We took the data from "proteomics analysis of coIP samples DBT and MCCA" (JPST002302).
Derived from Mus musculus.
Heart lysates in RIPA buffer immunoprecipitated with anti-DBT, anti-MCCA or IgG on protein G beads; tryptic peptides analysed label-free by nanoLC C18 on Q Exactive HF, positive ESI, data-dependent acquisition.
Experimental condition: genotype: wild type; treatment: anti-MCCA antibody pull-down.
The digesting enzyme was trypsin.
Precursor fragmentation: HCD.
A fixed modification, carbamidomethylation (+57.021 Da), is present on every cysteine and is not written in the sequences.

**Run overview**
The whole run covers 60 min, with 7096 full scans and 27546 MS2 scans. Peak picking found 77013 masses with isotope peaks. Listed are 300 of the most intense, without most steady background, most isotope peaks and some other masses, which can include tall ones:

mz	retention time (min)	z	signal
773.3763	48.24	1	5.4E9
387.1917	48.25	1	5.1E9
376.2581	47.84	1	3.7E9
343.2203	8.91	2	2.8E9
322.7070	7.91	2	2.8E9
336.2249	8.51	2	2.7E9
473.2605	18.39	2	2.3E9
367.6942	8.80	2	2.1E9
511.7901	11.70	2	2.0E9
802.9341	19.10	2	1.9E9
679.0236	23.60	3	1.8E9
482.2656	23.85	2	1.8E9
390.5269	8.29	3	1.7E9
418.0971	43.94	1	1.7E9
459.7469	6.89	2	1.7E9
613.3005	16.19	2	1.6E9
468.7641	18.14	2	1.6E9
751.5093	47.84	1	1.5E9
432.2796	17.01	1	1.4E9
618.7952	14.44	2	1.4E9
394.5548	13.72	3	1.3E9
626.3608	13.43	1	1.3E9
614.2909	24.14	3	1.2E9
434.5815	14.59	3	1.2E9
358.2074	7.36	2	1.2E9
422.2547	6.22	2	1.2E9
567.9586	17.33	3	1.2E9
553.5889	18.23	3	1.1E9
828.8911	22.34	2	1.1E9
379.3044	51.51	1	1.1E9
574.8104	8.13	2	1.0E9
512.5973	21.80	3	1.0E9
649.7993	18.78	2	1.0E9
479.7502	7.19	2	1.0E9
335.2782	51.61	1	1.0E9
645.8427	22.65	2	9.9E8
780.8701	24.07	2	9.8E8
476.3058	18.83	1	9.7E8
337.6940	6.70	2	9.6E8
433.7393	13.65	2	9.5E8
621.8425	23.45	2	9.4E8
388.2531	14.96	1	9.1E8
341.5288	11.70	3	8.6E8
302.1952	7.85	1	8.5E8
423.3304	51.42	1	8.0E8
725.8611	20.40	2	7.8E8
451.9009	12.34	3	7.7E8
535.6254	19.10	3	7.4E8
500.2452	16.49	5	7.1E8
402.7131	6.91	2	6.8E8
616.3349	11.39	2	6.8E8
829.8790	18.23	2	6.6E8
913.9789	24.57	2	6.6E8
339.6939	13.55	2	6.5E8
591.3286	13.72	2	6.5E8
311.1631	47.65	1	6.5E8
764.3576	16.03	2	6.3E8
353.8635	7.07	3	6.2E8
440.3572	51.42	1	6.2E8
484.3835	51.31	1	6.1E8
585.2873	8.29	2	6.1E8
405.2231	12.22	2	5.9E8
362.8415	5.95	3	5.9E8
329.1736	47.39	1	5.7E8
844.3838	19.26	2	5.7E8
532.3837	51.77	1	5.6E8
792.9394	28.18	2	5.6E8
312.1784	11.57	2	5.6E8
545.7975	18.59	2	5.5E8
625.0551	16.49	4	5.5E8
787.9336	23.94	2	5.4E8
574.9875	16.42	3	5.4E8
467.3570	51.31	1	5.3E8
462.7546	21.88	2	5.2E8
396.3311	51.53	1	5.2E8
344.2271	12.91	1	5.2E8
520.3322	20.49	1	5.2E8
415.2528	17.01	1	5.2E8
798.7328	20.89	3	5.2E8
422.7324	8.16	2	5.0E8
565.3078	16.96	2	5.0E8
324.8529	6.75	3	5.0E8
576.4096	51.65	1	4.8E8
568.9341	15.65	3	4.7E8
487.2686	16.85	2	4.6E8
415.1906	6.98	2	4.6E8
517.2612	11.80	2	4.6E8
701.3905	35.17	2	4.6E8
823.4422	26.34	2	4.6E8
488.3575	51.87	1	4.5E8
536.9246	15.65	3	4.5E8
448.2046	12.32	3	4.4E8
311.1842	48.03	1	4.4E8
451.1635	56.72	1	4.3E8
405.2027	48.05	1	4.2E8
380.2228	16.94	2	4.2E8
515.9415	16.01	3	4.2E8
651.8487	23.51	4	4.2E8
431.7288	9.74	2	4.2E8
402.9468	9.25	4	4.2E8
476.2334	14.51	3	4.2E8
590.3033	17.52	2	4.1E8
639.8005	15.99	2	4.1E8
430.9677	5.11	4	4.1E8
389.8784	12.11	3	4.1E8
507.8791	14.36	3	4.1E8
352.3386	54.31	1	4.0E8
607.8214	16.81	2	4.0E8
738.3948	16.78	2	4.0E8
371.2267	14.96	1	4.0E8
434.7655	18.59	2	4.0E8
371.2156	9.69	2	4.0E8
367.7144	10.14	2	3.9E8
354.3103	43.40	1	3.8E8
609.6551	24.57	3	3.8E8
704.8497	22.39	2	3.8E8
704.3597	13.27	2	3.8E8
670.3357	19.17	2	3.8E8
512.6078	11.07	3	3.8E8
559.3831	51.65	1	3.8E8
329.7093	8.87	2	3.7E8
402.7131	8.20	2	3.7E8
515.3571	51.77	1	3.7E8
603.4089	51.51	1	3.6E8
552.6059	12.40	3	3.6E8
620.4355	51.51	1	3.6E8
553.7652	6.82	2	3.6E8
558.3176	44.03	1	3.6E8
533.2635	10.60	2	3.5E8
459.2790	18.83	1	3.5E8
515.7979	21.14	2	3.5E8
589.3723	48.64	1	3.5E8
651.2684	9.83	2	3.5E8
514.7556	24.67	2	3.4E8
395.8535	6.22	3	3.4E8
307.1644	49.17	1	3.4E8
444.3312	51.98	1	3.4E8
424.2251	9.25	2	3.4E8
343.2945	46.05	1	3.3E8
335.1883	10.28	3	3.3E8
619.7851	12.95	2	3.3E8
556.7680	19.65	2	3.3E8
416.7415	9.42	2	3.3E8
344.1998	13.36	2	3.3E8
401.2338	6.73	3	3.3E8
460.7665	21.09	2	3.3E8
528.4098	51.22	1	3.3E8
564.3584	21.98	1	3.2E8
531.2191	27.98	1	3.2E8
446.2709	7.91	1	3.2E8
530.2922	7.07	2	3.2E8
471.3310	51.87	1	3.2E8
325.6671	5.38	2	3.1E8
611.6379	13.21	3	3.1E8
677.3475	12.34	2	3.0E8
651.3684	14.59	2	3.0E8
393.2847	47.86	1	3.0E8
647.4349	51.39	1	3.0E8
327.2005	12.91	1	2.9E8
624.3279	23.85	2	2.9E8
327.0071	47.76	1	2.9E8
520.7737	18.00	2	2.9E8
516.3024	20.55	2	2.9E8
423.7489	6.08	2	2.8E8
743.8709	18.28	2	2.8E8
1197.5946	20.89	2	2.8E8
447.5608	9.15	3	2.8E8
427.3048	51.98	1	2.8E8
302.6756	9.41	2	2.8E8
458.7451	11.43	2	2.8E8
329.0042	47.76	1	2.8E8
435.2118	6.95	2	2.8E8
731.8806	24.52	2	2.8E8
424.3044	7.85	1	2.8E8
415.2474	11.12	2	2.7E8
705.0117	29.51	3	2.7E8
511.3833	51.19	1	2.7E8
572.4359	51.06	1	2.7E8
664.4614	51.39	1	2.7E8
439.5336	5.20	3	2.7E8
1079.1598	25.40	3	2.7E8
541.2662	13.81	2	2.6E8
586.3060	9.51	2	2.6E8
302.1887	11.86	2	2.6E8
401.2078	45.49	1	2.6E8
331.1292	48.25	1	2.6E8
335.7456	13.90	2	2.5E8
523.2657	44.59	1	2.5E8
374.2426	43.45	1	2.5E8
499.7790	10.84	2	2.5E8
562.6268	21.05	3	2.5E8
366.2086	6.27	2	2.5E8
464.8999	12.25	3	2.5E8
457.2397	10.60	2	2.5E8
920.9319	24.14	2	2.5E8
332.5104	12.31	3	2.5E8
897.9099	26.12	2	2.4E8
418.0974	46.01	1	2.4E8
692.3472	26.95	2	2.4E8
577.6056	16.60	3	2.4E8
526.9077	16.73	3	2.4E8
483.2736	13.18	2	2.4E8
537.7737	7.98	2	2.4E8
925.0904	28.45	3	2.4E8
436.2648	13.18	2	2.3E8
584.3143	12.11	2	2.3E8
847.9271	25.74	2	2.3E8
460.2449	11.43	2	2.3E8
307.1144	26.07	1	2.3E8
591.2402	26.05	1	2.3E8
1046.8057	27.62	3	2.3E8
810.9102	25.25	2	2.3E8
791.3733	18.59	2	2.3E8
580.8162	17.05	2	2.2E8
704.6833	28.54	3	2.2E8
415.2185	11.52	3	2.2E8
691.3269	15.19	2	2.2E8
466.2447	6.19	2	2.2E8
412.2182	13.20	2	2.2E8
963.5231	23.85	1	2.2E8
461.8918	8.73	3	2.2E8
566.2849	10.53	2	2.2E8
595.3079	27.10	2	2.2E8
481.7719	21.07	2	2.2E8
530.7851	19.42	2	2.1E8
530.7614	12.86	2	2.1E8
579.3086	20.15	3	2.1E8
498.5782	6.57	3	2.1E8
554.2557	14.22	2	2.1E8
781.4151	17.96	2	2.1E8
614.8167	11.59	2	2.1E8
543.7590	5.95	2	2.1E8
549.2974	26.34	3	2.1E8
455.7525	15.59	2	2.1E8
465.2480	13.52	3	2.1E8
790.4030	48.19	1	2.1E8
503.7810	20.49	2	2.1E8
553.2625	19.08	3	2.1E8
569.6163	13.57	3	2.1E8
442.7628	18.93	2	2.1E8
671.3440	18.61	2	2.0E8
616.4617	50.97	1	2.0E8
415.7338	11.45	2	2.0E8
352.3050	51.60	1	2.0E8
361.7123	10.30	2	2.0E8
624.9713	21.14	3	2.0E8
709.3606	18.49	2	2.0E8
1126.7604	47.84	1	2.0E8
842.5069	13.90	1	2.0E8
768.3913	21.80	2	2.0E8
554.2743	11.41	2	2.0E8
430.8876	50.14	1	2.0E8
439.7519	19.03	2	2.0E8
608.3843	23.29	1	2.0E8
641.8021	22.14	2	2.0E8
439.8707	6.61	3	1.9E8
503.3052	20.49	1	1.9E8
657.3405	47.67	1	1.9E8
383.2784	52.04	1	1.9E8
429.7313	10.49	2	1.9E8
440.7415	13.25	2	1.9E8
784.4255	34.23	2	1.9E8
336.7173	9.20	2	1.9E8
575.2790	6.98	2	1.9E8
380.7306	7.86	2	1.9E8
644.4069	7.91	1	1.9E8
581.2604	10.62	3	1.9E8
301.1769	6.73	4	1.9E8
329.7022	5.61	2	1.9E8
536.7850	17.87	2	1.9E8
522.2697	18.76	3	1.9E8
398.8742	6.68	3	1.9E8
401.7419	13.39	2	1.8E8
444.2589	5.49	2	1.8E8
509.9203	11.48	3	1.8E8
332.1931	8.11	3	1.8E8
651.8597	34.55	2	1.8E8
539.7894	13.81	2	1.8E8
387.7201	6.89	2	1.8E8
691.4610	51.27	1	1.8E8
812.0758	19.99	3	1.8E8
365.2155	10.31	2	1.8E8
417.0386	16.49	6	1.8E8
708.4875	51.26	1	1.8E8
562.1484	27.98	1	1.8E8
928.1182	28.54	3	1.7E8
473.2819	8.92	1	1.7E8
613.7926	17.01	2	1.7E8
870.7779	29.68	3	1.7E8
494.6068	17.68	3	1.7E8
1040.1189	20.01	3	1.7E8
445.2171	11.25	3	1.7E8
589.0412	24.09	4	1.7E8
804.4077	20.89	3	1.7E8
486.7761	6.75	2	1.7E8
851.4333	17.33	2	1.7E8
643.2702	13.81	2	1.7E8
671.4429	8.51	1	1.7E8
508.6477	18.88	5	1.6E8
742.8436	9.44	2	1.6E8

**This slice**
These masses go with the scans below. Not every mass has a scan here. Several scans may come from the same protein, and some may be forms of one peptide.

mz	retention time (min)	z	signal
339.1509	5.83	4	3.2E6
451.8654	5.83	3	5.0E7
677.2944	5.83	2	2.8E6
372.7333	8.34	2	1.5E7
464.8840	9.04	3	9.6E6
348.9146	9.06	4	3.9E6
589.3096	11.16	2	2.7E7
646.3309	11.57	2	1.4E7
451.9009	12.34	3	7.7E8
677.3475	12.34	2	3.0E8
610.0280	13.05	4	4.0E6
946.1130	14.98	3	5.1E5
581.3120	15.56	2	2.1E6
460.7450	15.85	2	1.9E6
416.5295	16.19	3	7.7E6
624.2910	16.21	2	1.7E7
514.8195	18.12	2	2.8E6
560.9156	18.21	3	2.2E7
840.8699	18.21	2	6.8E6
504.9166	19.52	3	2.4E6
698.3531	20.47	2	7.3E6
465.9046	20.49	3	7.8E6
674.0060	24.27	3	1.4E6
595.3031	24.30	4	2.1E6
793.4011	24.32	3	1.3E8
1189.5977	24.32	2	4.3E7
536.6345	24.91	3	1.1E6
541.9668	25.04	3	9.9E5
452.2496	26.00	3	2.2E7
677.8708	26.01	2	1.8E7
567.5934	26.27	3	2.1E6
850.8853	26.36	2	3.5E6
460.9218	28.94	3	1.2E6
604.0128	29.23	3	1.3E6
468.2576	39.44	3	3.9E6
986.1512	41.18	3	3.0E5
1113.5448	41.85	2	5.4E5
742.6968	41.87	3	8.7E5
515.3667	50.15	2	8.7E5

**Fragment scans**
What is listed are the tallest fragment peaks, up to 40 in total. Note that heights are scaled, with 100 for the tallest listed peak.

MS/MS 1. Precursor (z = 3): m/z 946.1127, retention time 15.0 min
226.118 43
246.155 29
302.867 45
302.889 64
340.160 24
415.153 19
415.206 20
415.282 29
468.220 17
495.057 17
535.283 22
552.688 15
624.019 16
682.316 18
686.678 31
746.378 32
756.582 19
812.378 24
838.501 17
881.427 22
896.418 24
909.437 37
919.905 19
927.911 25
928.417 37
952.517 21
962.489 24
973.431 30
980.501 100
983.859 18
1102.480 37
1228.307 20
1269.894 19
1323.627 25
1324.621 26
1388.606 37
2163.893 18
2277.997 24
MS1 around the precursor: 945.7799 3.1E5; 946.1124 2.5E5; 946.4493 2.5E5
Candidates, best first:
1. KTTTYTQGVPQNQGDLEYQM(+15.99)STTAR via the M+2 peak [leaning, 80%]
2. KTTTYTQGVPQN(+0.98)QGDLEYQM(+15.99)STTAR via the M+1 peak [doubtful, 5%]
The 1 Da shift has two readings: isotope or deamidation.
Protein: Junction plakoglobin (Jup, Q02257)
Assignments for the first candidate: 980.50 (b9), 928.42 (y16²⁺+i), 1102.48 (y9), 909.44 (y8-CH4SO), 746.38 (y7-CH4SO), 973.43 (y8), 246.16 (y2), 927.91 (y16²⁺), 340.16 (internal PQN), 962.49 (b9-H2O), 881.43 (b8), 535.28 (y5), 415.15 (internal NQGD), 682.32 (y6), 468.22 (internal PQNQ)

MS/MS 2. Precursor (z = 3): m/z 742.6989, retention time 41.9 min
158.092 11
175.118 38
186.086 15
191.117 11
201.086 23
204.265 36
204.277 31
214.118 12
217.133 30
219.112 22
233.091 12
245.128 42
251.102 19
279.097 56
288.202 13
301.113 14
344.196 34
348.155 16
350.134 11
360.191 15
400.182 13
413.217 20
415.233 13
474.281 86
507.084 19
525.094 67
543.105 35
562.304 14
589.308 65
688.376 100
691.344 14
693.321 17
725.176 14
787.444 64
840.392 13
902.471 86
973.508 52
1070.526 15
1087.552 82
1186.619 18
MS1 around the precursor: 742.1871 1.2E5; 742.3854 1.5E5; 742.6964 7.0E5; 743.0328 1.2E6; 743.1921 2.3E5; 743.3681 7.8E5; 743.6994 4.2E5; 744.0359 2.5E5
Candidates, best first:
1. YDAPFVFAEVNADVVDWIR [confident, 99%]
Protein: Protein-glutamine gamma-glutamyltransferase 2 (Tgm2, P21981)
Assignments: 688.38 (y5), 902.47 (y7), 474.28 (y3), 1087.55 (y9), 589.31 (y4), 787.44 (y6), 279.10 (b2), 973.51 (y8), 245.13 (internal PF), 175.12 (y1), 344.20 (internal PFV), 217.13 (internal PF-CO), 201.09 (internal AE), 219.11 (internal FA), 251.10 (a2), 1186.62 (y10), 693.32 (b6), 348.16 (internal FAE), 1070.53 (y9-NH3), 186.09 (internal NA), 691.34 (internal PFVFAE), 562.30 (internal PFVFA), 301.11 (internal NAD), 840.39 (b7), 400.18 (internal VNAD), 288.20 (y2), 415.23 (internal APFV), 214.12 (internal VN), 158.09 (y1-NH3), 191.12 (internal FA-CO), 350.13 (b3)

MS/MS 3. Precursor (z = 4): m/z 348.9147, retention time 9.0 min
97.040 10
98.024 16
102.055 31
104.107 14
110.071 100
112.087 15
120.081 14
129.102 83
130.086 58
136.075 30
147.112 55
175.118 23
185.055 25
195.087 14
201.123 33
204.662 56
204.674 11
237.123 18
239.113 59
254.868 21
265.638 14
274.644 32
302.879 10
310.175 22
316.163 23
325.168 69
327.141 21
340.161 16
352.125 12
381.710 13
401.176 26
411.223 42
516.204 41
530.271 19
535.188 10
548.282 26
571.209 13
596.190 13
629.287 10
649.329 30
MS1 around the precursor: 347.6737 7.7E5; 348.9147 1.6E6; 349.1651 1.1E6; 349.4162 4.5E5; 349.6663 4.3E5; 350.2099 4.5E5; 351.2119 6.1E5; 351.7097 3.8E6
Candidates, best first:
1. DDREDITHTYK [confident, 99%]
Protein: Protein-glutamine gamma-glutamyltransferase 2 (Tgm2, P21981)
Assignments: 110.07 (imm H), 129.10 (y1-H2O), 325.17 (y5²⁺), 239.11 (internal TH), 130.09 (y1-NH3), 147.11 (y1), 411.22 (y3), 516.20 (b4), 274.64 (y4²⁺), 102.06 (imm E), 649.33 (y5), 136.08 (imm Y), 548.28 (y4), 401.18 (internal DRE), 316.16 (y5-H2O²⁺), 310.18 (y2), 530.27 (y4-H2O), 340.16 (internal THT), 112.09 (imm R-NH3), 265.64 (y4-H2O²⁺), 381.71 (y6²⁺)

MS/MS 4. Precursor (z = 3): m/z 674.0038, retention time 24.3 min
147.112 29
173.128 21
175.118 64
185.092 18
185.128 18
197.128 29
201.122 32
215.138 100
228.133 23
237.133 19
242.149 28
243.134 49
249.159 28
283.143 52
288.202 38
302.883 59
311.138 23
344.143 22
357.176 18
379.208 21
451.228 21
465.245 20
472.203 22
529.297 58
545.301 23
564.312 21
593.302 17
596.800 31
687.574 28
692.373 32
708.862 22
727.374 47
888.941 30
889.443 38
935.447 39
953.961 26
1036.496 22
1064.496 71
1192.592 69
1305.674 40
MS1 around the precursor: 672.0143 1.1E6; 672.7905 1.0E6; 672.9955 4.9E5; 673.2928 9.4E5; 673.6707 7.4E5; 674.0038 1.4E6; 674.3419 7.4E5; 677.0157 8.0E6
Candidates, best first:
1. LEDDLQIKENEFQELR via the M+1 peak [confident, 98%]
Protein: Serine/threonine-protein kinase TNNI3K (Tnni3k, Q5GIG6)
Assignments: 215.14 (a2), 1064.50 (y8), 1192.59 (y9), 175.12 (y1), 243.13 (b2), 1305.67 (y10), 935.45 (y7), 889.44 (y14²⁺+i), 288.20 (y2), 692.37 (y5), 596.80 (y9²⁺), 888.94 (y14²⁺), 242.15 (internal LQ), 545.30 (y4), 472.20 (internal DDLQ), 344.14 (internal DDL), 708.86 (y11-NH3²⁺), 357.18 (internal DLQ)

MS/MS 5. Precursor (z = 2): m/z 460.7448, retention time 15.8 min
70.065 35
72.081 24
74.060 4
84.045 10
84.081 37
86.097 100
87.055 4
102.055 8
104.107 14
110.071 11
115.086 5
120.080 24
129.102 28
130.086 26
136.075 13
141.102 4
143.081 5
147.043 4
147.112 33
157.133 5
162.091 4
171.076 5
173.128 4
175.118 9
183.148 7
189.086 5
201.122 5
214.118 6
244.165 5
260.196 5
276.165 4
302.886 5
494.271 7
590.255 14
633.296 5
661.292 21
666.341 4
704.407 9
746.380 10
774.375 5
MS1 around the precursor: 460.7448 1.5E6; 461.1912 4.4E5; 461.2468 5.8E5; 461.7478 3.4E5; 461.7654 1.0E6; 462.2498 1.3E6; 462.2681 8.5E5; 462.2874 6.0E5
Candidates, best first:
1. (+42.01)-SSPIYVGR [doubtful, 20%]
2. TSNCVVLK [doubtful, 10%]
The evidence is split between these peptides.
Protein: Protein-glutamine gamma-glutamyltransferase 2 (Tgm2, P21981), if the peptide is right
Assignments for the first candidate: 86.10 (imm L/I), 70.07 (imm P), 72.08 (imm V), 136.08 (imm Y), 746.38 (b7), 704.41 (y6), 175.12 (y1), 102.06 (a1), 494.27 (y4), 189.09 (a2)

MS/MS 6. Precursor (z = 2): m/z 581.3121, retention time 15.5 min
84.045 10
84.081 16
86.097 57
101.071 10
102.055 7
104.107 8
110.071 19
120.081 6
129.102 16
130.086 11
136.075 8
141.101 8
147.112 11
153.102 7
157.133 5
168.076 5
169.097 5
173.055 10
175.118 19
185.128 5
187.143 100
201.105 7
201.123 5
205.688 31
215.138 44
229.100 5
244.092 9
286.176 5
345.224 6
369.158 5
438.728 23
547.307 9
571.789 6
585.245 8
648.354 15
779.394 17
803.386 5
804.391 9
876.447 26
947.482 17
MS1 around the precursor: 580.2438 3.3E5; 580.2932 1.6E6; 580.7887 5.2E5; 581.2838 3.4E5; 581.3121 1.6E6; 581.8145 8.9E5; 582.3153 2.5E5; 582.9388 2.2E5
Candidates, best first:
1. TIAPMTGTIEK [confident, 99%]
Protein: Methylcrotonoyl-CoA carboxylase subunit alpha, mitochondrial (Mccc1, Q99MR8)
Assignments: 187.14 (a2), 86.10 (imm L/I), 215.14 (b2), 876.45 (y8), 438.73 (y8²⁺), 779.39 (y7), 947.48 (y9), 84.08 (imm K-NH3), 129.10 (y1-H2O), 648.35 (y6), 147.11 (y1), 130.09 (y1-NH3), 84.05 (imm E-H2O), 547.31 (y5), 141.10 (internal AP-CO), 201.11 (internal PM-CO), 102.06 (imm E), 157.13 (internal IA-CO), 286.18 (b3), 185.13 (internal IA), 169.10 (internal AP), 229.10 (internal PM)

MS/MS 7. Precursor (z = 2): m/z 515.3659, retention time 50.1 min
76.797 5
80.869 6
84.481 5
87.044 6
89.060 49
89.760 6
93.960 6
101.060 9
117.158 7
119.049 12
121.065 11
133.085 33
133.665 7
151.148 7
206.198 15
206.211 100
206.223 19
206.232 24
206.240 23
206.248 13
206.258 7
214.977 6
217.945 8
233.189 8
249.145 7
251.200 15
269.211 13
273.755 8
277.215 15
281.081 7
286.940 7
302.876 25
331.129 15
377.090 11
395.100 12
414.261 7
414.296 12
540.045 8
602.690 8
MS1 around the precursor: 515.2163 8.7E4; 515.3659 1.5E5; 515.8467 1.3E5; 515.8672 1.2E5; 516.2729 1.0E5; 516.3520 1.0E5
Candidates, best first: unknown

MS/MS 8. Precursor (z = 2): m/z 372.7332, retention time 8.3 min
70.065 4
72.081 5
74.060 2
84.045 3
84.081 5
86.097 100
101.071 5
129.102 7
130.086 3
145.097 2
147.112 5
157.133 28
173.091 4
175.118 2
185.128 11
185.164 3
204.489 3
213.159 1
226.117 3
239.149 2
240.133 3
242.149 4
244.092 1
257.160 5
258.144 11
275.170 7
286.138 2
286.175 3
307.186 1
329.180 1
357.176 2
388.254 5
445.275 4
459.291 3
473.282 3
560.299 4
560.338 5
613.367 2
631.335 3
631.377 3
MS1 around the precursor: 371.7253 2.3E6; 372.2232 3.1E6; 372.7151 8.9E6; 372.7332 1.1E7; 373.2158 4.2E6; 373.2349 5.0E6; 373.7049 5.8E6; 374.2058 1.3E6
Candidates, best first:
1. LATALQK [confident, 99%]
Protein: Tropomyosin alpha-1 chain (Tpm1, P58771) (or a close relative)
Assignments: 86.10 (imm L/I), 157.13 (a2), 185.13 (b2), 258.14 (y2-NH3), 275.17 (y2), 129.10 (y1-H2O), 257.16 (y2-H2O), 560.34 (y5), 84.08 (imm K-NH3), 147.11 (y1), 101.07 (imm Q), 388.25 (y3), 242.15 (internal LQ), 173.09 (internal AT), 84.05 (imm Q-NH3), 130.09 (y1-NH3), 631.38 (y6), 286.18 (b3), 459.29 (y4), 74.06 (imm T), 613.37 (y6-H2O), 145.10 (internal AT-CO), 307.19 (y6-H2O²⁺)

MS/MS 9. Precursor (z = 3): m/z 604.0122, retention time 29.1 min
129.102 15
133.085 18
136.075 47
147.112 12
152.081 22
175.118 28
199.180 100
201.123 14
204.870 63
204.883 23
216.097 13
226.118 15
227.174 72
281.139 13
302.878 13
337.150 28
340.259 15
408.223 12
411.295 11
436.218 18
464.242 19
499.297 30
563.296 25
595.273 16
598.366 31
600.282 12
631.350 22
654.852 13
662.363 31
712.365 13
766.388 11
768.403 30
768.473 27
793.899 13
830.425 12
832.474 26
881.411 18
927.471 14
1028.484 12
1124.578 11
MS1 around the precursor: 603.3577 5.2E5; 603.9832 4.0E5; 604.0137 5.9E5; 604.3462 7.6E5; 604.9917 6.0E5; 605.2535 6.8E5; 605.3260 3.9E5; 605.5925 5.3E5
Candidates, best first:
1. LIILAN(+0.98)GGPQGLVQIM(+15.99)R [leaning, 70%]
Protein: Junction plakoglobin (Jup, Q02257), if the peptide is right
Assignments: 199.18 (a2), 227.17 (b2), 662.36 (y5), 598.37 (y5-CH4SO), 499.30 (y4-CH4SO), 175.12 (y1), 768.47 (y7-CH4SO), 832.47 (y7), 563.30 (y4), 340.26 (b3), 408.22 (y7-NH3²⁺), 411.30 (internal IILA)

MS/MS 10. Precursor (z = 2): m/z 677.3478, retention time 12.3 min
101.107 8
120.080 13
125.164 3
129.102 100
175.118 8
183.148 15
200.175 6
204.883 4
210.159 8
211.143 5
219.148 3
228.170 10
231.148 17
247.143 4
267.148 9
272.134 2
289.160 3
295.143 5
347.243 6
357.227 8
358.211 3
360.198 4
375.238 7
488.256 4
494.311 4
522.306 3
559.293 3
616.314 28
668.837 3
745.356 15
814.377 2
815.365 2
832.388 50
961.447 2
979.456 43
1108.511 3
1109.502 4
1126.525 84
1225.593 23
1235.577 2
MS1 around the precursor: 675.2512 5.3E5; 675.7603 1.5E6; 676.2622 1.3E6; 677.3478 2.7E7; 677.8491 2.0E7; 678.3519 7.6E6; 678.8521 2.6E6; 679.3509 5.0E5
Candidates, best first:
1. KVFFSEGAQANR [confident, 99%]
Protein: Methylcrotonoyl-CoA carboxylase subunit alpha, mitochondrial (Mccc1, Q99MR8)
Assignments: 1126.53 (y10), 832.39 (y8), 979.46 (y9), 616.31 (y6), 1225.59 (y11), 745.36 (y7), 120.08 (imm F), 228.17 (b2), 267.15 (internal FF-CO), 210.16 (b2-H2O), 357.23 (b3-H2O), 101.11 (a1), 175.12 (y1), 375.24 (b3), 347.24 (a3), 200.18 (a2), 295.14 (internal FF), 211.14 (b2-NH3), 488.26 (y4), 494.31 (a4), 360.20 (y3), 1109.50 (y10-NH3), 247.14 (internal VF), 219.15 (internal VF-CO), 559.29 (y5), 668.84 (precursor-NH3²⁺), 522.31 (b4), 358.21 (b3-NH3), 289.16 (y2), 1108.51 (y10-H2O), 814.38 (y8-H2O), 272.13 (y2-NH3), 815.37 (y8-NH3), 961.45 (y9-H2O)

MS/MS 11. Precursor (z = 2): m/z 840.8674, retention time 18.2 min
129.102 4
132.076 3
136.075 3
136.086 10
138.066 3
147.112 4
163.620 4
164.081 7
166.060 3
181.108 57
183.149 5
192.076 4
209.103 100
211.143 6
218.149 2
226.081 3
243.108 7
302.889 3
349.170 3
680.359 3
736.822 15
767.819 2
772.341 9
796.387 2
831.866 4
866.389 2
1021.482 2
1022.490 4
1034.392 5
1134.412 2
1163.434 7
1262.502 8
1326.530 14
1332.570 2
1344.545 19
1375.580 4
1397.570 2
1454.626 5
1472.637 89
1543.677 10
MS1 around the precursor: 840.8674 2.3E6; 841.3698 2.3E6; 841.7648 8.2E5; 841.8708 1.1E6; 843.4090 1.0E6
Candidates, best first:
1. HAPLVEFEEEESDK with a sodium ion in place of a proton (+21.982 Da) (unlocalised) [fairly confident, 90%]
Protein: Methylcrotonoyl-CoA carboxylase subunit alpha, mitochondrial (Mccc1, Q99MR8)
Assignments: 209.10 (b2), 1472.64 (y12), 181.11 (a2), 736.82 (y12²⁺), 1543.68 (y13), 772.34 (y13²⁺), 1262.50 (y10), 1163.43 (y9), 211.14 (internal PL), 183.15 (internal PL-CO), 1034.39 (y8), 1454.63 (y12-H2O), 831.87 (precursor-H2O²⁺), 1375.58 (y11), 129.10 (y1-H2O), 147.11 (y1), 349.17 (y3), 1332.57 (b11), 767.82 (b13²⁺)

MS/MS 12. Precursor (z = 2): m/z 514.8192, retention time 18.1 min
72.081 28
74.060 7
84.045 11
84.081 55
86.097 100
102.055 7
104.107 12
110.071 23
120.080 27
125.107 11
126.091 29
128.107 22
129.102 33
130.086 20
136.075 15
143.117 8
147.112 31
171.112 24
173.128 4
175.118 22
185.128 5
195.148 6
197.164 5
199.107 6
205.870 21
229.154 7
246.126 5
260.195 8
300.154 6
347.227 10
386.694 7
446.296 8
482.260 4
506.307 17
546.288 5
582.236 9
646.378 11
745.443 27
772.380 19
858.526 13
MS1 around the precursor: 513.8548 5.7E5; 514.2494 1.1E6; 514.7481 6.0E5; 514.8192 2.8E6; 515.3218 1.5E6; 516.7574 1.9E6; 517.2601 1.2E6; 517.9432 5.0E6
Candidates, best first:
1. (+42.01)-KLVAEVSLK [fairly confident, 90%]
Protein: Protein-glutamine gamma-glutamyltransferase 2 (Tgm2, P21981)
Assignments: 86.10 (imm L/I), 84.08 (imm K-NH3), 129.10 (y1-H2O), 147.11 (y1), 72.08 (imm V), 745.44 (y7), 171.11 (b1), 130.09 (y1-NH3), 506.31 (precursor-NH3²⁺), 858.53 (y8), 84.05 (imm E-H2O), 646.38 (y6), 347.23 (y3), 260.20 (y2), 143.12 (a1), 446.30 (y4), 102.06 (imm E), 300.15 (internal VAE)

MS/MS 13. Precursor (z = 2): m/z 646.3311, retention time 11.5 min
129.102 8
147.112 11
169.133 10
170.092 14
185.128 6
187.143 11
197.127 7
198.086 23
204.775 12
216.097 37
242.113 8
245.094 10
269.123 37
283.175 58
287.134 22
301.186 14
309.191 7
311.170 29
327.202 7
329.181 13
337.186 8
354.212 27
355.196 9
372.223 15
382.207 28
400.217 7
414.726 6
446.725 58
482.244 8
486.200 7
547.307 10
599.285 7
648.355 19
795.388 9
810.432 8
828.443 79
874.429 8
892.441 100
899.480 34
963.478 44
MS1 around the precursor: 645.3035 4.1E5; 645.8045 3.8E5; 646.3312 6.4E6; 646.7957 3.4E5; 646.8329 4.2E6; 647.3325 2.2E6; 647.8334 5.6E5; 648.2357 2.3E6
Compared with scan 6, this peptide measures about 130.04 Da heavier. Recurring here: that scan's y1, y5 and y6.
Candidates, best first:
1. GGTIAPM(+15.99)TGTIEK [confident, 99%]
Protein: Methylcrotonoyl-CoA carboxylase subunit alpha, mitochondrial (Mccc1, Q99MR8)
Assignments: 892.44 (y8), 828.44 (y8-CH4SO), 446.73 (y8²⁺), 963.48 (y9), 216.10 (b3), 899.48 (y9-CH4SO), 311.17 (b4-H2O), 382.21 (b5-H2O), 198.09 (b3-H2O), 648.36 (y6), 372.22 (a5), 301.19 (a4), 329.18 (b4), 147.11 (y1), 547.31 (y5), 245.09 (internal PM(+15.99)), 795.39 (y7), 129.10 (y1-H2O), 874.43 (y8-H2O), 482.24 (y9²⁺), 400.22 (b5), 414.73 (y8-CH4SO²⁺), 185.13 (internal IA)

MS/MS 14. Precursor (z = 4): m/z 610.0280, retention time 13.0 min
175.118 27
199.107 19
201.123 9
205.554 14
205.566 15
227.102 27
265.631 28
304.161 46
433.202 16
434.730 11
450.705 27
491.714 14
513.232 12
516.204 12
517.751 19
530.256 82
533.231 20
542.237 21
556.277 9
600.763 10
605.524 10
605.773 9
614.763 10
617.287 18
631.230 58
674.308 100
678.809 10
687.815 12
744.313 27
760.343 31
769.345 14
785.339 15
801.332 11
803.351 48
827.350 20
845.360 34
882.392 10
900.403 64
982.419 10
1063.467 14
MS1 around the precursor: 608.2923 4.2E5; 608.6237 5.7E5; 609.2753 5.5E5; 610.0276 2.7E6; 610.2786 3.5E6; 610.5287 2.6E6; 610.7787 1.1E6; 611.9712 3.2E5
Candidates, best first:
1. DDREDITHTYKYPEGSPEER [confident, 99%]
Protein: Protein-glutamine gamma-glutamyltransferase 2 (Tgm2, P21981)
Assignments: 674.31 (y6), 530.26 (y4), 900.40 (y8), 631.23 (b5), 803.35 (y7), 304.16 (y2), 845.36 (b7), 760.34 (b12-H2O²⁺), 265.63 (y4²⁺), 227.10 (internal PE), 744.31 (b6), 175.12 (y1), 450.71 (y8²⁺), 542.24 (b9²⁺), 827.35 (b7-H2O), 533.23 (b9-H2O²⁺), 199.11 (internal PE-CO), 617.29 (y5), 433.20 (y3), 785.34 (y7-H2O), 491.71 (b8²⁺), 1063.47 (y9), 769.35 (b12²⁺), 516.20 (b4), 513.23 (b12³⁺), 687.82 (b11²⁺), 614.76 (b10-H2O²⁺), 982.42 (b8), 678.81 (b11-H2O²⁺), 605.52 (precursor-H2O⁴⁺), 882.39 (b14²⁺), 556.28 (internal TYKY), 605.77 (precursor-NH3⁴⁺)

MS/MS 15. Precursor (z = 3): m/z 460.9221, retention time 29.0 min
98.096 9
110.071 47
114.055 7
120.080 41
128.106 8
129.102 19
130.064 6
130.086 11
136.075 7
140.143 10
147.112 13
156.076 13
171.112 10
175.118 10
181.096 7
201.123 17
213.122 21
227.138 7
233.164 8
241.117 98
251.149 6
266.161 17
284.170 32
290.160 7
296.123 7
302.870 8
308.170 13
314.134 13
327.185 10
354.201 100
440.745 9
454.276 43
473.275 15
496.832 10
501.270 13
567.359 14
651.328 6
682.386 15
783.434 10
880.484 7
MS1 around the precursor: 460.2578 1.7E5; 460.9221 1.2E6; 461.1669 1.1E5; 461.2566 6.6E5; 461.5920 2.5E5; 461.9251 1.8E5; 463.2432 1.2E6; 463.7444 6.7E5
Candidates, best first:
1. (+26.02)-VDLFPTDIGLHK [fairly confident, 90%]
Protein: Protein-glutamine gamma-glutamyltransferase 2 (Tgm2, P21981)
Assignments: 354.20 (b3), 241.12 (b2), 110.07 (imm H), 454.28 (y4), 120.08 (imm F), 284.17 (y2), 213.12 (a2), 129.10 (y1-H2O), 266.16 (y2-H2O), 473.28 (a4), 682.39 (y6), 567.36 (y5), 147.11 (y1), 308.17 (internal GLH), 314.13 (internal PTD), 501.27 (b4), 130.09 (y1-NH3), 783.43 (y7), 171.11 (internal IG), 440.75 (y8²⁺), 98.10 (a1), 880.48 (y8), 296.12 (internal PTD-H2O), 251.15 (internal LH)

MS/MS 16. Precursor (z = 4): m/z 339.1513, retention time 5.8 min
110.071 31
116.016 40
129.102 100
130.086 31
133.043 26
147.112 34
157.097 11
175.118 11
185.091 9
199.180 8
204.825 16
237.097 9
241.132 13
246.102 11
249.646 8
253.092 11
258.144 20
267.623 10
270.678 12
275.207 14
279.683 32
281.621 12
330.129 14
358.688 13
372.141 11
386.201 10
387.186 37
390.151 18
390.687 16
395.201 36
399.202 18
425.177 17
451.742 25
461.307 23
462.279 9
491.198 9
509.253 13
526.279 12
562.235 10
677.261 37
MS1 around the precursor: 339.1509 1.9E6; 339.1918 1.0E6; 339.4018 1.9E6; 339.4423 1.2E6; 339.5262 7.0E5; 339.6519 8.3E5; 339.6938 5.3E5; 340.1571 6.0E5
Candidates, best first:
1. DHHTADLCQEK [confident, 99%]
Protein: Protein-glutamine gamma-glutamyltransferase 2 (Tgm2, P21981)
Assignments: 129.10 (y1-H2O), 677.26 (b6), 387.19 (y3-NH3), 147.11 (y1), 110.07 (imm H), 130.09 (y1-NH3), 133.04 (imm C(cam)), 258.14 (y2-H2O), 390.15 (b3), 425.18 (internal HTAD), 330.13 (b6-H2O²⁺), 281.62 (b5²⁺), 246.10 (b4²⁺), 253.09 (b2), 372.14 (b3-H2O), 386.20 (y3-H2O), 562.24 (b5), 237.10 (b4-H2O²⁺), 491.20 (b4)

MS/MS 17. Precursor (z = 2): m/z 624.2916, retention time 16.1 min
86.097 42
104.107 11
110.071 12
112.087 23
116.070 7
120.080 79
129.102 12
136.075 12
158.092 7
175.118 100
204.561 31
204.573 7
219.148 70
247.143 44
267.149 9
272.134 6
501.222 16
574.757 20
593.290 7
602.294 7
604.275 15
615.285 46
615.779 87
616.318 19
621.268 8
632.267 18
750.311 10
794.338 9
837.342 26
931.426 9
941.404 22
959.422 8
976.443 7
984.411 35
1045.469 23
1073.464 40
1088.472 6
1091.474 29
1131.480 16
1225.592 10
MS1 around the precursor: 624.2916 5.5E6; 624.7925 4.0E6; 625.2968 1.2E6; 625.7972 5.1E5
Candidates, best first:
1. VFFSEGAQANR + a sodium ion in place of a proton (+21.982 Da) (site open) [fairly confident, 90%]
Protein: Methylcrotonoyl-CoA carboxylase subunit alpha, mitochondrial (Mccc1, Q99MR8)
Assignments: 175.12 (y1), 615.78 (precursor-NH3²⁺), 120.08 (imm F), 219.15 (a2), 615.29 (precursor-H2O²⁺), 247.14 (b2), 1073.46 (b10), 984.41 (y9-NH3), 837.34 (y8-NH3), 1045.47 (a10), 112.09 (imm R-NH3), 941.40 (b9-H2O), 574.76 (y10²⁺), 616.32 (y6), 632.27 (b5), 1131.48 (y10-NH3), 501.22 (y9²⁺), 604.28 (a5), 750.31 (y7-NH3), 931.43 (a9), 959.42 (b9), 158.09 (y1-NH3), 272.13 (y2-NH3)

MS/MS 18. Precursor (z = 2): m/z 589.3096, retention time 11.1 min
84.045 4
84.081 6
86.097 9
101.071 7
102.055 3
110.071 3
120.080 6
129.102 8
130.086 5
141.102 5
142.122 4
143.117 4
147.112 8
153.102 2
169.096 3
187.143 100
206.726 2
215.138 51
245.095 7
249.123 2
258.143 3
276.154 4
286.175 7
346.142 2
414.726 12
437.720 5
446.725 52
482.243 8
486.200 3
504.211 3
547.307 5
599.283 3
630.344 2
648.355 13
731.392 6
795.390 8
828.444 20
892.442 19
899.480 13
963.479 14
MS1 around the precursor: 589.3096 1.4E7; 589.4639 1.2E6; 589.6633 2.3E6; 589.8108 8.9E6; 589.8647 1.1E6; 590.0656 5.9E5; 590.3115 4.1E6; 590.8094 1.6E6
Compared with scan 6, this peptide measures about 16.00 Da heavier. The peaks in common include scan 6's b2, b3, y1, y5 and y6. Moved by the same mass, divided by the ion's charge: that scan's y7 to 795.39, y8 to 892.44, y8²⁺ to 446.73, y9 to 963.48.
Candidates, best first:
1. TIAPM(+15.99)TGTIEK [confident, 99%]
Protein: Methylcrotonoyl-CoA carboxylase subunit alpha, mitochondrial (Mccc1, Q99MR8)
Assignments: 187.14 (a2), 446.73 (y8²⁺), 215.14 (b2), 828.44 (y8-CH4SO), 892.44 (y8), 963.48 (y9), 899.48 (y9-CH4SO), 648.36 (y6), 414.73 (y8-CH4SO²⁺), 86.10 (imm L/I), 795.39 (y7), 129.10 (y1-H2O), 147.11 (y1), 482.24 (y9²⁺), 245.10 (internal PM(+15.99)), 286.18 (b3), 84.08 (imm K-NH3), 731.39 (y7-CH4SO), 547.31 (y5), 437.72 (y8-H2O²⁺), 141.10 (internal AP-CO), 130.09 (y1-NH3), 276.15 (y2), 84.05 (imm E-H2O), 258.14 (y2-H2O), 504.21 (internal PM(+15.99)TGT), 102.06 (imm E), 169.10 (internal AP), 346.14 (internal PM(+15.99)T), 630.34 (y6-H2O)

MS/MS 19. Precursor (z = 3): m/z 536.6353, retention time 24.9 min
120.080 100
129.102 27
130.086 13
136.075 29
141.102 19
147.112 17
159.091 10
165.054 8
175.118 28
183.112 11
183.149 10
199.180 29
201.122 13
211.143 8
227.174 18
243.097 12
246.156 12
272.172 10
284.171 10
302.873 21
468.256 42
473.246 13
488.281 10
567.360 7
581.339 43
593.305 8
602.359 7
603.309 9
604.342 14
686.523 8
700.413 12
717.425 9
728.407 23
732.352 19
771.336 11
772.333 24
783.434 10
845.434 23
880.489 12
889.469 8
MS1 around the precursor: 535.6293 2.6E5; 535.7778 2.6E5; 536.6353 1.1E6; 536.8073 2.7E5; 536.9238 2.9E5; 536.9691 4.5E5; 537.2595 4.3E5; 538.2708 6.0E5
Relative to scan 15, this peptide measures about 227.14 Da heavier. The peaks in common include scan 15's y1, y2, y5, y7 and y8. Shifted by that mass: that scan's b2 to 468.26 (b4 here), b3 to 581.34 (b5 here), b4 to 728.41 (b6 here).
Candidates, best first:
1. (+26.02)-ARVDLFPTDIGLHK [leaning, 75%]
Protein: Protein-glutamine gamma-glutamyltransferase 2 (Tgm2, P21981), if the peptide is right
Assignments: 120.08 (imm F), 581.34 (b5), 468.26 (b4), 129.10 (y1-H2O), 728.41 (b6), 147.11 (y1), 130.09 (y1-NH3), 880.49 (y8), 700.41 (a6), 284.17 (y2), 783.43 (y7), 567.36 (y5)

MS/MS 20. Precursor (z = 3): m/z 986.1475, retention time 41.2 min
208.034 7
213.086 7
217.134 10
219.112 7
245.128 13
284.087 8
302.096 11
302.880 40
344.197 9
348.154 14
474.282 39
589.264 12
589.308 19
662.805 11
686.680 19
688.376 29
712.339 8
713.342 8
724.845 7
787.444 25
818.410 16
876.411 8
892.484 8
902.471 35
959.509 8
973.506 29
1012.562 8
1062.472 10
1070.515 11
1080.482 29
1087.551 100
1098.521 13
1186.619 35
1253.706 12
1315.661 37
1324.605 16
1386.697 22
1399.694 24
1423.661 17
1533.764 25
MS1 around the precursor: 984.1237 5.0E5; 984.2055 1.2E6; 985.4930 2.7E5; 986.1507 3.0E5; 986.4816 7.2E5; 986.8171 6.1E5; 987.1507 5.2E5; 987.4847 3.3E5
Compared with scan 2, this peptide measures about 730.35 Da heavier. Recurring here: scan 2's y3, y4, y5, y6, y7, y8, y9 and y10. Shifted by that mass: that scan's b3 to 1080.48 (b10 here), b6 to 1423.66 (b13 here).
Candidates, best first:
1. EGDLSTKYDAPFVFAEVNADVVDWIR [confident, 99%]
Protein: Protein-glutamine gamma-glutamyltransferase 2 (Tgm2, P21981)
Assignments: 1087.55 (y9), 474.28 (y3), 1315.66 (y11), 1186.62 (y10), 902.47 (y7), 688.38 (y5), 1080.48 (b10), 973.51 (y8), 1533.76 (y13), 787.44 (y6), 1386.70 (y12), 589.31 (y4), 1423.66 (b13), 1324.61 (b12), 348.15 (internal FAE), 245.13 (internal PF), 662.81 (b12²⁺), 302.10 (b3), 1070.52 (y9-NH3), 217.13 (internal PF-CO), 1062.47 (b10-H2O), 344.20 (internal PFV), 284.09 (b3-H2O), 713.34 (b7-H2O), 876.41 (b8-H2O), 712.34 (b13²⁺), 219.11 (internal FA)

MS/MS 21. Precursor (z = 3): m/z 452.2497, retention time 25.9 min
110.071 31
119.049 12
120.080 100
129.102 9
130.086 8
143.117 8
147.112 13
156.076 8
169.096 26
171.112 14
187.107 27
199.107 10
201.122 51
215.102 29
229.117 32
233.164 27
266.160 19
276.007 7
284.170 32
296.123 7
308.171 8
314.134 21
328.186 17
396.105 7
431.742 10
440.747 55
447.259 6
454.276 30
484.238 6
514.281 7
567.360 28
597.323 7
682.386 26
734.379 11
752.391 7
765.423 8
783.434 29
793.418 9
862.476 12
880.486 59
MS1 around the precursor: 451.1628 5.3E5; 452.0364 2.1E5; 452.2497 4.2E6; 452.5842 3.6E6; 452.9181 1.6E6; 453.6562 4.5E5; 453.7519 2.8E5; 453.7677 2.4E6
Relative to scan 15, this peptide measures about 26.02 Da lighter. Shared peaks include scan 15's y1, y2, y4, y5, y6, y7, y8 and y8²⁺. Moved by the same mass: that scan's b2 to 215.10, b3 to 328.19.
Candidates, best first:
1. VDLFPTDIGLHK [confident, 99%]
Protein: Protein-glutamine gamma-glutamyltransferase 2 (Tgm2, P21981)
Assignments: 120.08 (imm F), 880.49 (y8), 440.75 (y8²⁺), 201.12 (internal DL-CO), 229.12 (internal DL), 284.17 (y2), 110.07 (imm H), 454.28 (y4), 783.43 (y7), 215.10 (b2), 567.36 (y5), 187.11 (a2), 682.39 (y6), 314.13 (internal PTD), 266.16 (y2-H2O), 328.19 (b3), 171.11 (internal IG), 147.11 (y1), 862.48 (y8-H2O), 199.11 (internal PT), 431.74 (y8-H2O²⁺), 129.10 (y1-H2O), 765.42 (y7-H2O), 143.12 (internal IG-CO), 308.17 (internal GLH), 130.09 (y1-NH3), 514.28 (y9²⁺), 296.12 (internal PTD-H2O), 597.32 (internal PTDIGL), 484.24 (internal PTDIG)

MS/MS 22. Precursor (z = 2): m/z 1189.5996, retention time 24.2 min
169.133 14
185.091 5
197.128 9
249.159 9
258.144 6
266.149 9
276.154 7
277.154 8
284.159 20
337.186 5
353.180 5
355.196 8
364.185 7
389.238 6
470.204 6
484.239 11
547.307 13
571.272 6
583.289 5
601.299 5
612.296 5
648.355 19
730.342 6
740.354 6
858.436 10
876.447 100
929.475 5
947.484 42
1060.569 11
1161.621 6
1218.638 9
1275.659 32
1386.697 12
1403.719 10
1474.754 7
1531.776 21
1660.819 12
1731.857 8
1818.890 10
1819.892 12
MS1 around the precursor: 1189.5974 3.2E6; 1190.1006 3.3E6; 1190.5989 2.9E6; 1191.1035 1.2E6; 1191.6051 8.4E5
Relative to scan 6, the neutral mass is about 1216.57 Da heavier. Shared peaks include scan 6's y5, y6, y8 and y9.
Candidates, best first:
1. YLSPVSAEGAQGGTIAPMTGTIEK [confident, 99%]
Protein: Methylcrotonoyl-CoA carboxylase subunit alpha, mitochondrial (Mccc1, Q99MR8)
Assignments: 876.45 (y8), 947.48 (y9), 1275.66 (y13), 1531.78 (y16), 284.16 (internal SPV), 648.36 (y6), 169.13 (internal PV-CO), 547.31 (y5), 1386.70 (y14-NH3), 1819.89 (y19+i), 1660.82 (y17), 1060.57 (y10), 484.24 (internal PVSAE), 1403.72 (y14), 858.44 (y8-H2O), 1818.89 (y19), 1218.64 (y12), 249.16 (a2), 266.15 (internal SPV-H2O), 197.13 (internal PV), 277.15 (b2), 1731.86 (y18), 355.20 (internal PVSA), 364.19 (b3), 276.15 (y2), 1474.75 (y15), 1161.62 (y11), 389.24 (y3), 258.14 (y2-H2O), 601.30 (internal PMTGTI), 185.09 (internal SP), 929.48 (y9-H2O)

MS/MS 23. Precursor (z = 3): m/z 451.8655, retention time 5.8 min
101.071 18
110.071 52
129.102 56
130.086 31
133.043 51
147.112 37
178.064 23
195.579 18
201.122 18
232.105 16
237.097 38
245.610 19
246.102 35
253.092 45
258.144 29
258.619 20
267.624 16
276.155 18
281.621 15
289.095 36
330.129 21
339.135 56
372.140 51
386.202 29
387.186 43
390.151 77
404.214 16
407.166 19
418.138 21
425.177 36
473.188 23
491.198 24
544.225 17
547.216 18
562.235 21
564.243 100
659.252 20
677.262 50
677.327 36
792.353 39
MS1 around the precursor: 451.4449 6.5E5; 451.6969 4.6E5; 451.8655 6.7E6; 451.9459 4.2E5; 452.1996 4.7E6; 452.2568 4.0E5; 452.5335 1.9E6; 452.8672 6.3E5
The same neutral mass as scan 16, at another charge and at about the same time. Recurring here: that scan's b2, b3, b4, b4²⁺, b5, b5²⁺, b6 and y1.
Candidates, best first:
1. DHHTADLCQEK [confident, 98%]
Protein: Protein-glutamine gamma-glutamyltransferase 2 (Tgm2, P21981)
Assignments: 564.24 (y4), 390.15 (b3), 129.10 (y1-H2O), 339.14 (b6²⁺), 110.07 (imm H), 133.04 (imm C(cam)), 372.14 (b3-H2O), 677.26 (b6), 253.09 (b2), 387.19 (y3-NH3), 792.35 (y6), 237.10 (b4-H2O²⁺), 147.11 (y1), 425.18 (internal HTAD), 289.10 (internal CQ), 677.33 (y5), 246.10 (b4²⁺), 130.09 (y1-NH3), 258.14 (y2-H2O), 386.20 (y3-H2O), 491.20 (b4), 473.19 (b4-H2O), 330.13 (b6-H2O²⁺), 562.24 (b5), 418.14 (internal CQE), 659.25 (b6-H2O), 195.58 (b3²⁺), 101.07 (imm Q), 276.16 (y2), 547.22 (y4-NH3), 544.23 (b5-H2O), 404.21 (y3), 281.62 (b5²⁺)

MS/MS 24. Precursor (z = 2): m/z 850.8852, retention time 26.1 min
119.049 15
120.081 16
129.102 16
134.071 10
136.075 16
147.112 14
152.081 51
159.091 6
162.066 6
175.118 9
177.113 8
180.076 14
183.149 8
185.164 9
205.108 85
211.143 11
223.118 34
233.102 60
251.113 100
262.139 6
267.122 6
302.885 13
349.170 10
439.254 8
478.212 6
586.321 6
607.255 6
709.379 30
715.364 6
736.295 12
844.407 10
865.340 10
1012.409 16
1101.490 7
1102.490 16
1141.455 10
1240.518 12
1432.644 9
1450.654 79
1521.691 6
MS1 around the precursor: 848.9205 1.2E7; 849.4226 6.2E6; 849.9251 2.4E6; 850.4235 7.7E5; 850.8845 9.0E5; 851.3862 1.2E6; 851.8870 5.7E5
Candidates, best first:
1. (+42.01)-HAPLVEFEEEESDK [fairly confident, 90%]
Protein: Methylcrotonoyl-CoA carboxylase subunit alpha, mitochondrial (Mccc1, Q99MR8)
Assignments: 251.11 (b2), 1450.65 (y12), 233.10 (b2-H2O), 152.08 (a1), 223.12 (a2), 120.08 (imm F), 129.10 (y1-H2O), 1012.41 (y8), 147.11 (y1), 180.08 (b1), 736.30 (y6), 1240.52 (y10), 211.14 (internal PL), 1141.46 (y9), 349.17 (y3), 865.34 (y7), 1432.64 (y12-H2O), 439.25 (internal PLVE), 183.15 (internal PL-CO), 478.21 (y4), 262.14 (y2), 586.32 (internal PLVEF), 715.36 (internal PLVEFE), 607.26 (y5), 1521.69 (y13)

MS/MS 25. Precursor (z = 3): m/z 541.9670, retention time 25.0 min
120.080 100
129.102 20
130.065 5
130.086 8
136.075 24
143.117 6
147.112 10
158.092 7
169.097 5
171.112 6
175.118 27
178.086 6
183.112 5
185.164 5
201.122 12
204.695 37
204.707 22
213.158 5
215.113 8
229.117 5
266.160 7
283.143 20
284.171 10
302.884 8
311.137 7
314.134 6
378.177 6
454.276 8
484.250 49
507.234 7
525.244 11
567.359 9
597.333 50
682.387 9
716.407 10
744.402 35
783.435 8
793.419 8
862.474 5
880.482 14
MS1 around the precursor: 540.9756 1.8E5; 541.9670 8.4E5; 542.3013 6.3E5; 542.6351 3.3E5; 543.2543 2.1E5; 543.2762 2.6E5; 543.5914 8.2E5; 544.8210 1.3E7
Against scan 21, this peptide measures about 269.15 Da heavier. Recurring here: scan 21's y1, y2, y4, y5, y6, y7 and y8. Shifted by that mass: scan 21's b2 to 484.25 (b4 here), b3 to 597.33 (b5 here).
Candidates, best first:
1. (+42.01)-ARVDLFPTDIGLHK [leaning, 80%]
Protein: Protein-glutamine gamma-glutamyltransferase 2 (Tgm2, P21981), if the peptide is right
Assignments: 120.08 (imm F), 597.33 (b5), 484.25 (b4), 744.40 (b6), 129.10 (y1-H2O), 880.48 (y8), 201.12 (internal DL-CO), 716.41 (a6), 147.11 (y1), 284.17 (y2), 567.36 (y5), 682.39 (y6), 783.44 (y7), 454.28 (y4), 130.09 (y1-NH3), 266.16 (y2-H2O), 143.12 (internal IG-CO), 171.11 (internal IG), 314.13 (internal PTD), 229.12 (internal DL), 862.47 (y8-H2O)

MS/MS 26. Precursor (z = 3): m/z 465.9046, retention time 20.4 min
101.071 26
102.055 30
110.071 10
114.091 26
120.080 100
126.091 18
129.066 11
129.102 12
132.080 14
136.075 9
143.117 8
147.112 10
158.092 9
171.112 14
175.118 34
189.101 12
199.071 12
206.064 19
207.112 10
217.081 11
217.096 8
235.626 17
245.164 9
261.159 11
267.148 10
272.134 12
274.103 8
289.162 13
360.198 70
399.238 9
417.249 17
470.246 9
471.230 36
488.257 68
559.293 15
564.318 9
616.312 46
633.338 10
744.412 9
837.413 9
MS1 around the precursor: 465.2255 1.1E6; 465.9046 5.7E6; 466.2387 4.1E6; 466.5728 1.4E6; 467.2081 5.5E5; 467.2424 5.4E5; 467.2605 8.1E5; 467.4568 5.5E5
Compared with scan 10, this peptide measures about 42.01 Da heavier. Recurring here: scan 10's y1, y2, y3, y4, y5 and y6. Moved by the same mass: scan 10's b3 to 417.25, b4 to 564.32.
Candidates, best first:
1. (+42.01)-KVFFSEGAQANR [fairly confident, 90%]
Protein: Methylcrotonoyl-CoA carboxylase subunit alpha, mitochondrial (Mccc1, Q99MR8)
Assignments: 120.08 (imm F), 360.20 (y3), 488.26 (y4), 616.31 (y6), 471.23 (y4-NH3), 175.12 (y1), 102.06 (imm E), 101.07 (imm Q), 417.25 (b3), 559.29 (y5), 171.11 (b1), 289.16 (y2), 272.13 (y2-NH3), 199.07 (internal SE-H2O), 129.07 (internal GA), 217.08 (internal SE), 633.34 (b5-H2O), 837.41 (b7), 470.25 (y4-H2O), 158.09 (y1-NH3), 564.32 (b4), 399.24 (b3-H2O), 143.12 (a1), 274.10 (internal SEG)

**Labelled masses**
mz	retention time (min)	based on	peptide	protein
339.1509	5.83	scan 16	DHHTADLCQEK	Tgm2
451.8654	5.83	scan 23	DHHTADLCQEK	Tgm2
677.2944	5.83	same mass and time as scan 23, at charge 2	DHHTADLCQEK	Tgm2
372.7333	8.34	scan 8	LATALQK	Tpm1 (or a close relative)
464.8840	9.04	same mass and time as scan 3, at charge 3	DDREDITHTYK	Tgm2
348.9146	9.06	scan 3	DDREDITHTYK	Tgm2
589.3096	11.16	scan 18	TIAPM(+15.99)TGTIEK	Mccc1
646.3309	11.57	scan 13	GGTIAPM(+15.99)TGTIEK	Mccc1
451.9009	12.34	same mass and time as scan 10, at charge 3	KVFFSEGAQANR	Mccc1
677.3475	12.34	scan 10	KVFFSEGAQANR	Mccc1
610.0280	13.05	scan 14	DDREDITHTYKYPEGSPEER	Tgm2
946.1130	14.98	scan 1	KTTTYTQGVPQNQGDLEYQM(+15.99)STTAR via the M+2 peak (uncertain)	Jup
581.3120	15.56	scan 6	TIAPMTGTIEK	Mccc1
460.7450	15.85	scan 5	(+42.01)-SSPIYVGR (only a guess)	Tgm2, if the peptide is right
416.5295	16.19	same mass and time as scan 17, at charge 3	VFFSEGAQANR with a sodium ion in place of a proton (+21.982 Da) (unlocalised)	Mccc1
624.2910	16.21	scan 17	VFFSEGAQANR + a sodium ion in place of a proton (+21.982 Da) (site open)	Mccc1
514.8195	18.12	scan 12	(+42.01)-KLVAEVSLK	Tgm2
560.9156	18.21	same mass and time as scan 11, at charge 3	HAPLVEFEEEESDK, carrying a sodium ion in place of a proton (+21.982 Da) at an undetermined site	Mccc1
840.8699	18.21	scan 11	HAPLVEFEEEESDK plus a sodium ion in place of a proton (+21.982 Da), site not determined	Mccc1
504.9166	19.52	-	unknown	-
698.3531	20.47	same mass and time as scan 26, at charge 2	(+42.01)-KVFFSEGAQANR	Mccc1
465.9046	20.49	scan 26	(+42.01)-KVFFSEGAQANR	Mccc1
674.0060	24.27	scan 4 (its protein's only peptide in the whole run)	LEDDLQIKENEFQELR via the M+1 peak	Tnni3k (rests on one peptide)
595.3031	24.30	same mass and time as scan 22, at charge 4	YLSPVSAEGAQGGTIAPMTGTIEK	Mccc1
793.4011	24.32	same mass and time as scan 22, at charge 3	YLSPVSAEGAQGGTIAPMTGTIEK	Mccc1
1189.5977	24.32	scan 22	YLSPVSAEGAQGGTIAPMTGTIEK	Mccc1
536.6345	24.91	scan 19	(+26.02)-ARVDLFPTDIGLHK (uncertain)	Tgm2, if the peptide is right
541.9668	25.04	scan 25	(+42.01)-ARVDLFPTDIGLHK (uncertain)	Tgm2, if the peptide is right
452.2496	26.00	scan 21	VDLFPTDIGLHK	Tgm2
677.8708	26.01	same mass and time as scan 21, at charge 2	VDLFPTDIGLHK	Tgm2
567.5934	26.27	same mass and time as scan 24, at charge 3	(+42.01)-HAPLVEFEEEESDK	Mccc1
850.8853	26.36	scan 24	(+42.01)-HAPLVEFEEEESDK	Mccc1
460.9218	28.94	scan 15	(+26.02)-VDLFPTDIGLHK	Tgm2
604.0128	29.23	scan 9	LIILAN(+0.98)GGPQGLVQIM(+15.99)R (uncertain)	Jup, if the peptide is right
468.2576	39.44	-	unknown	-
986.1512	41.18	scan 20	EGDLSTKYDAPFVFAEVNADVVDWIR	Tgm2
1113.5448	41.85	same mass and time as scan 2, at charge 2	YDAPFVFAEVNADVVDWIR	Tgm2
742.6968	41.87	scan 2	YDAPFVFAEVNADVVDWIR	Tgm2
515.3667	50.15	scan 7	unknown	-

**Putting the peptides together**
- Scans 2, 3, 12, 14, 15, 16, 20, 21 and 23: 7 peptides of Protein-glutamine gamma-glutamyltransferase 2 (Tgm2, P21981). These scans cover residues 20-30, 381-406, 434-453, 601-609 and 651-662 of its 686 residues. Scans 5, 19 and 25 may belong here too.
- Scans 6, 10, 11, 13, 17, 18, 22, 24 and 26: 6 peptides of Methylcrotonoyl-CoA carboxylase subunit alpha, mitochondrial (Mccc1, Q99MR8). These scans cover residues 632-655 and 692-717 of its 717 residues.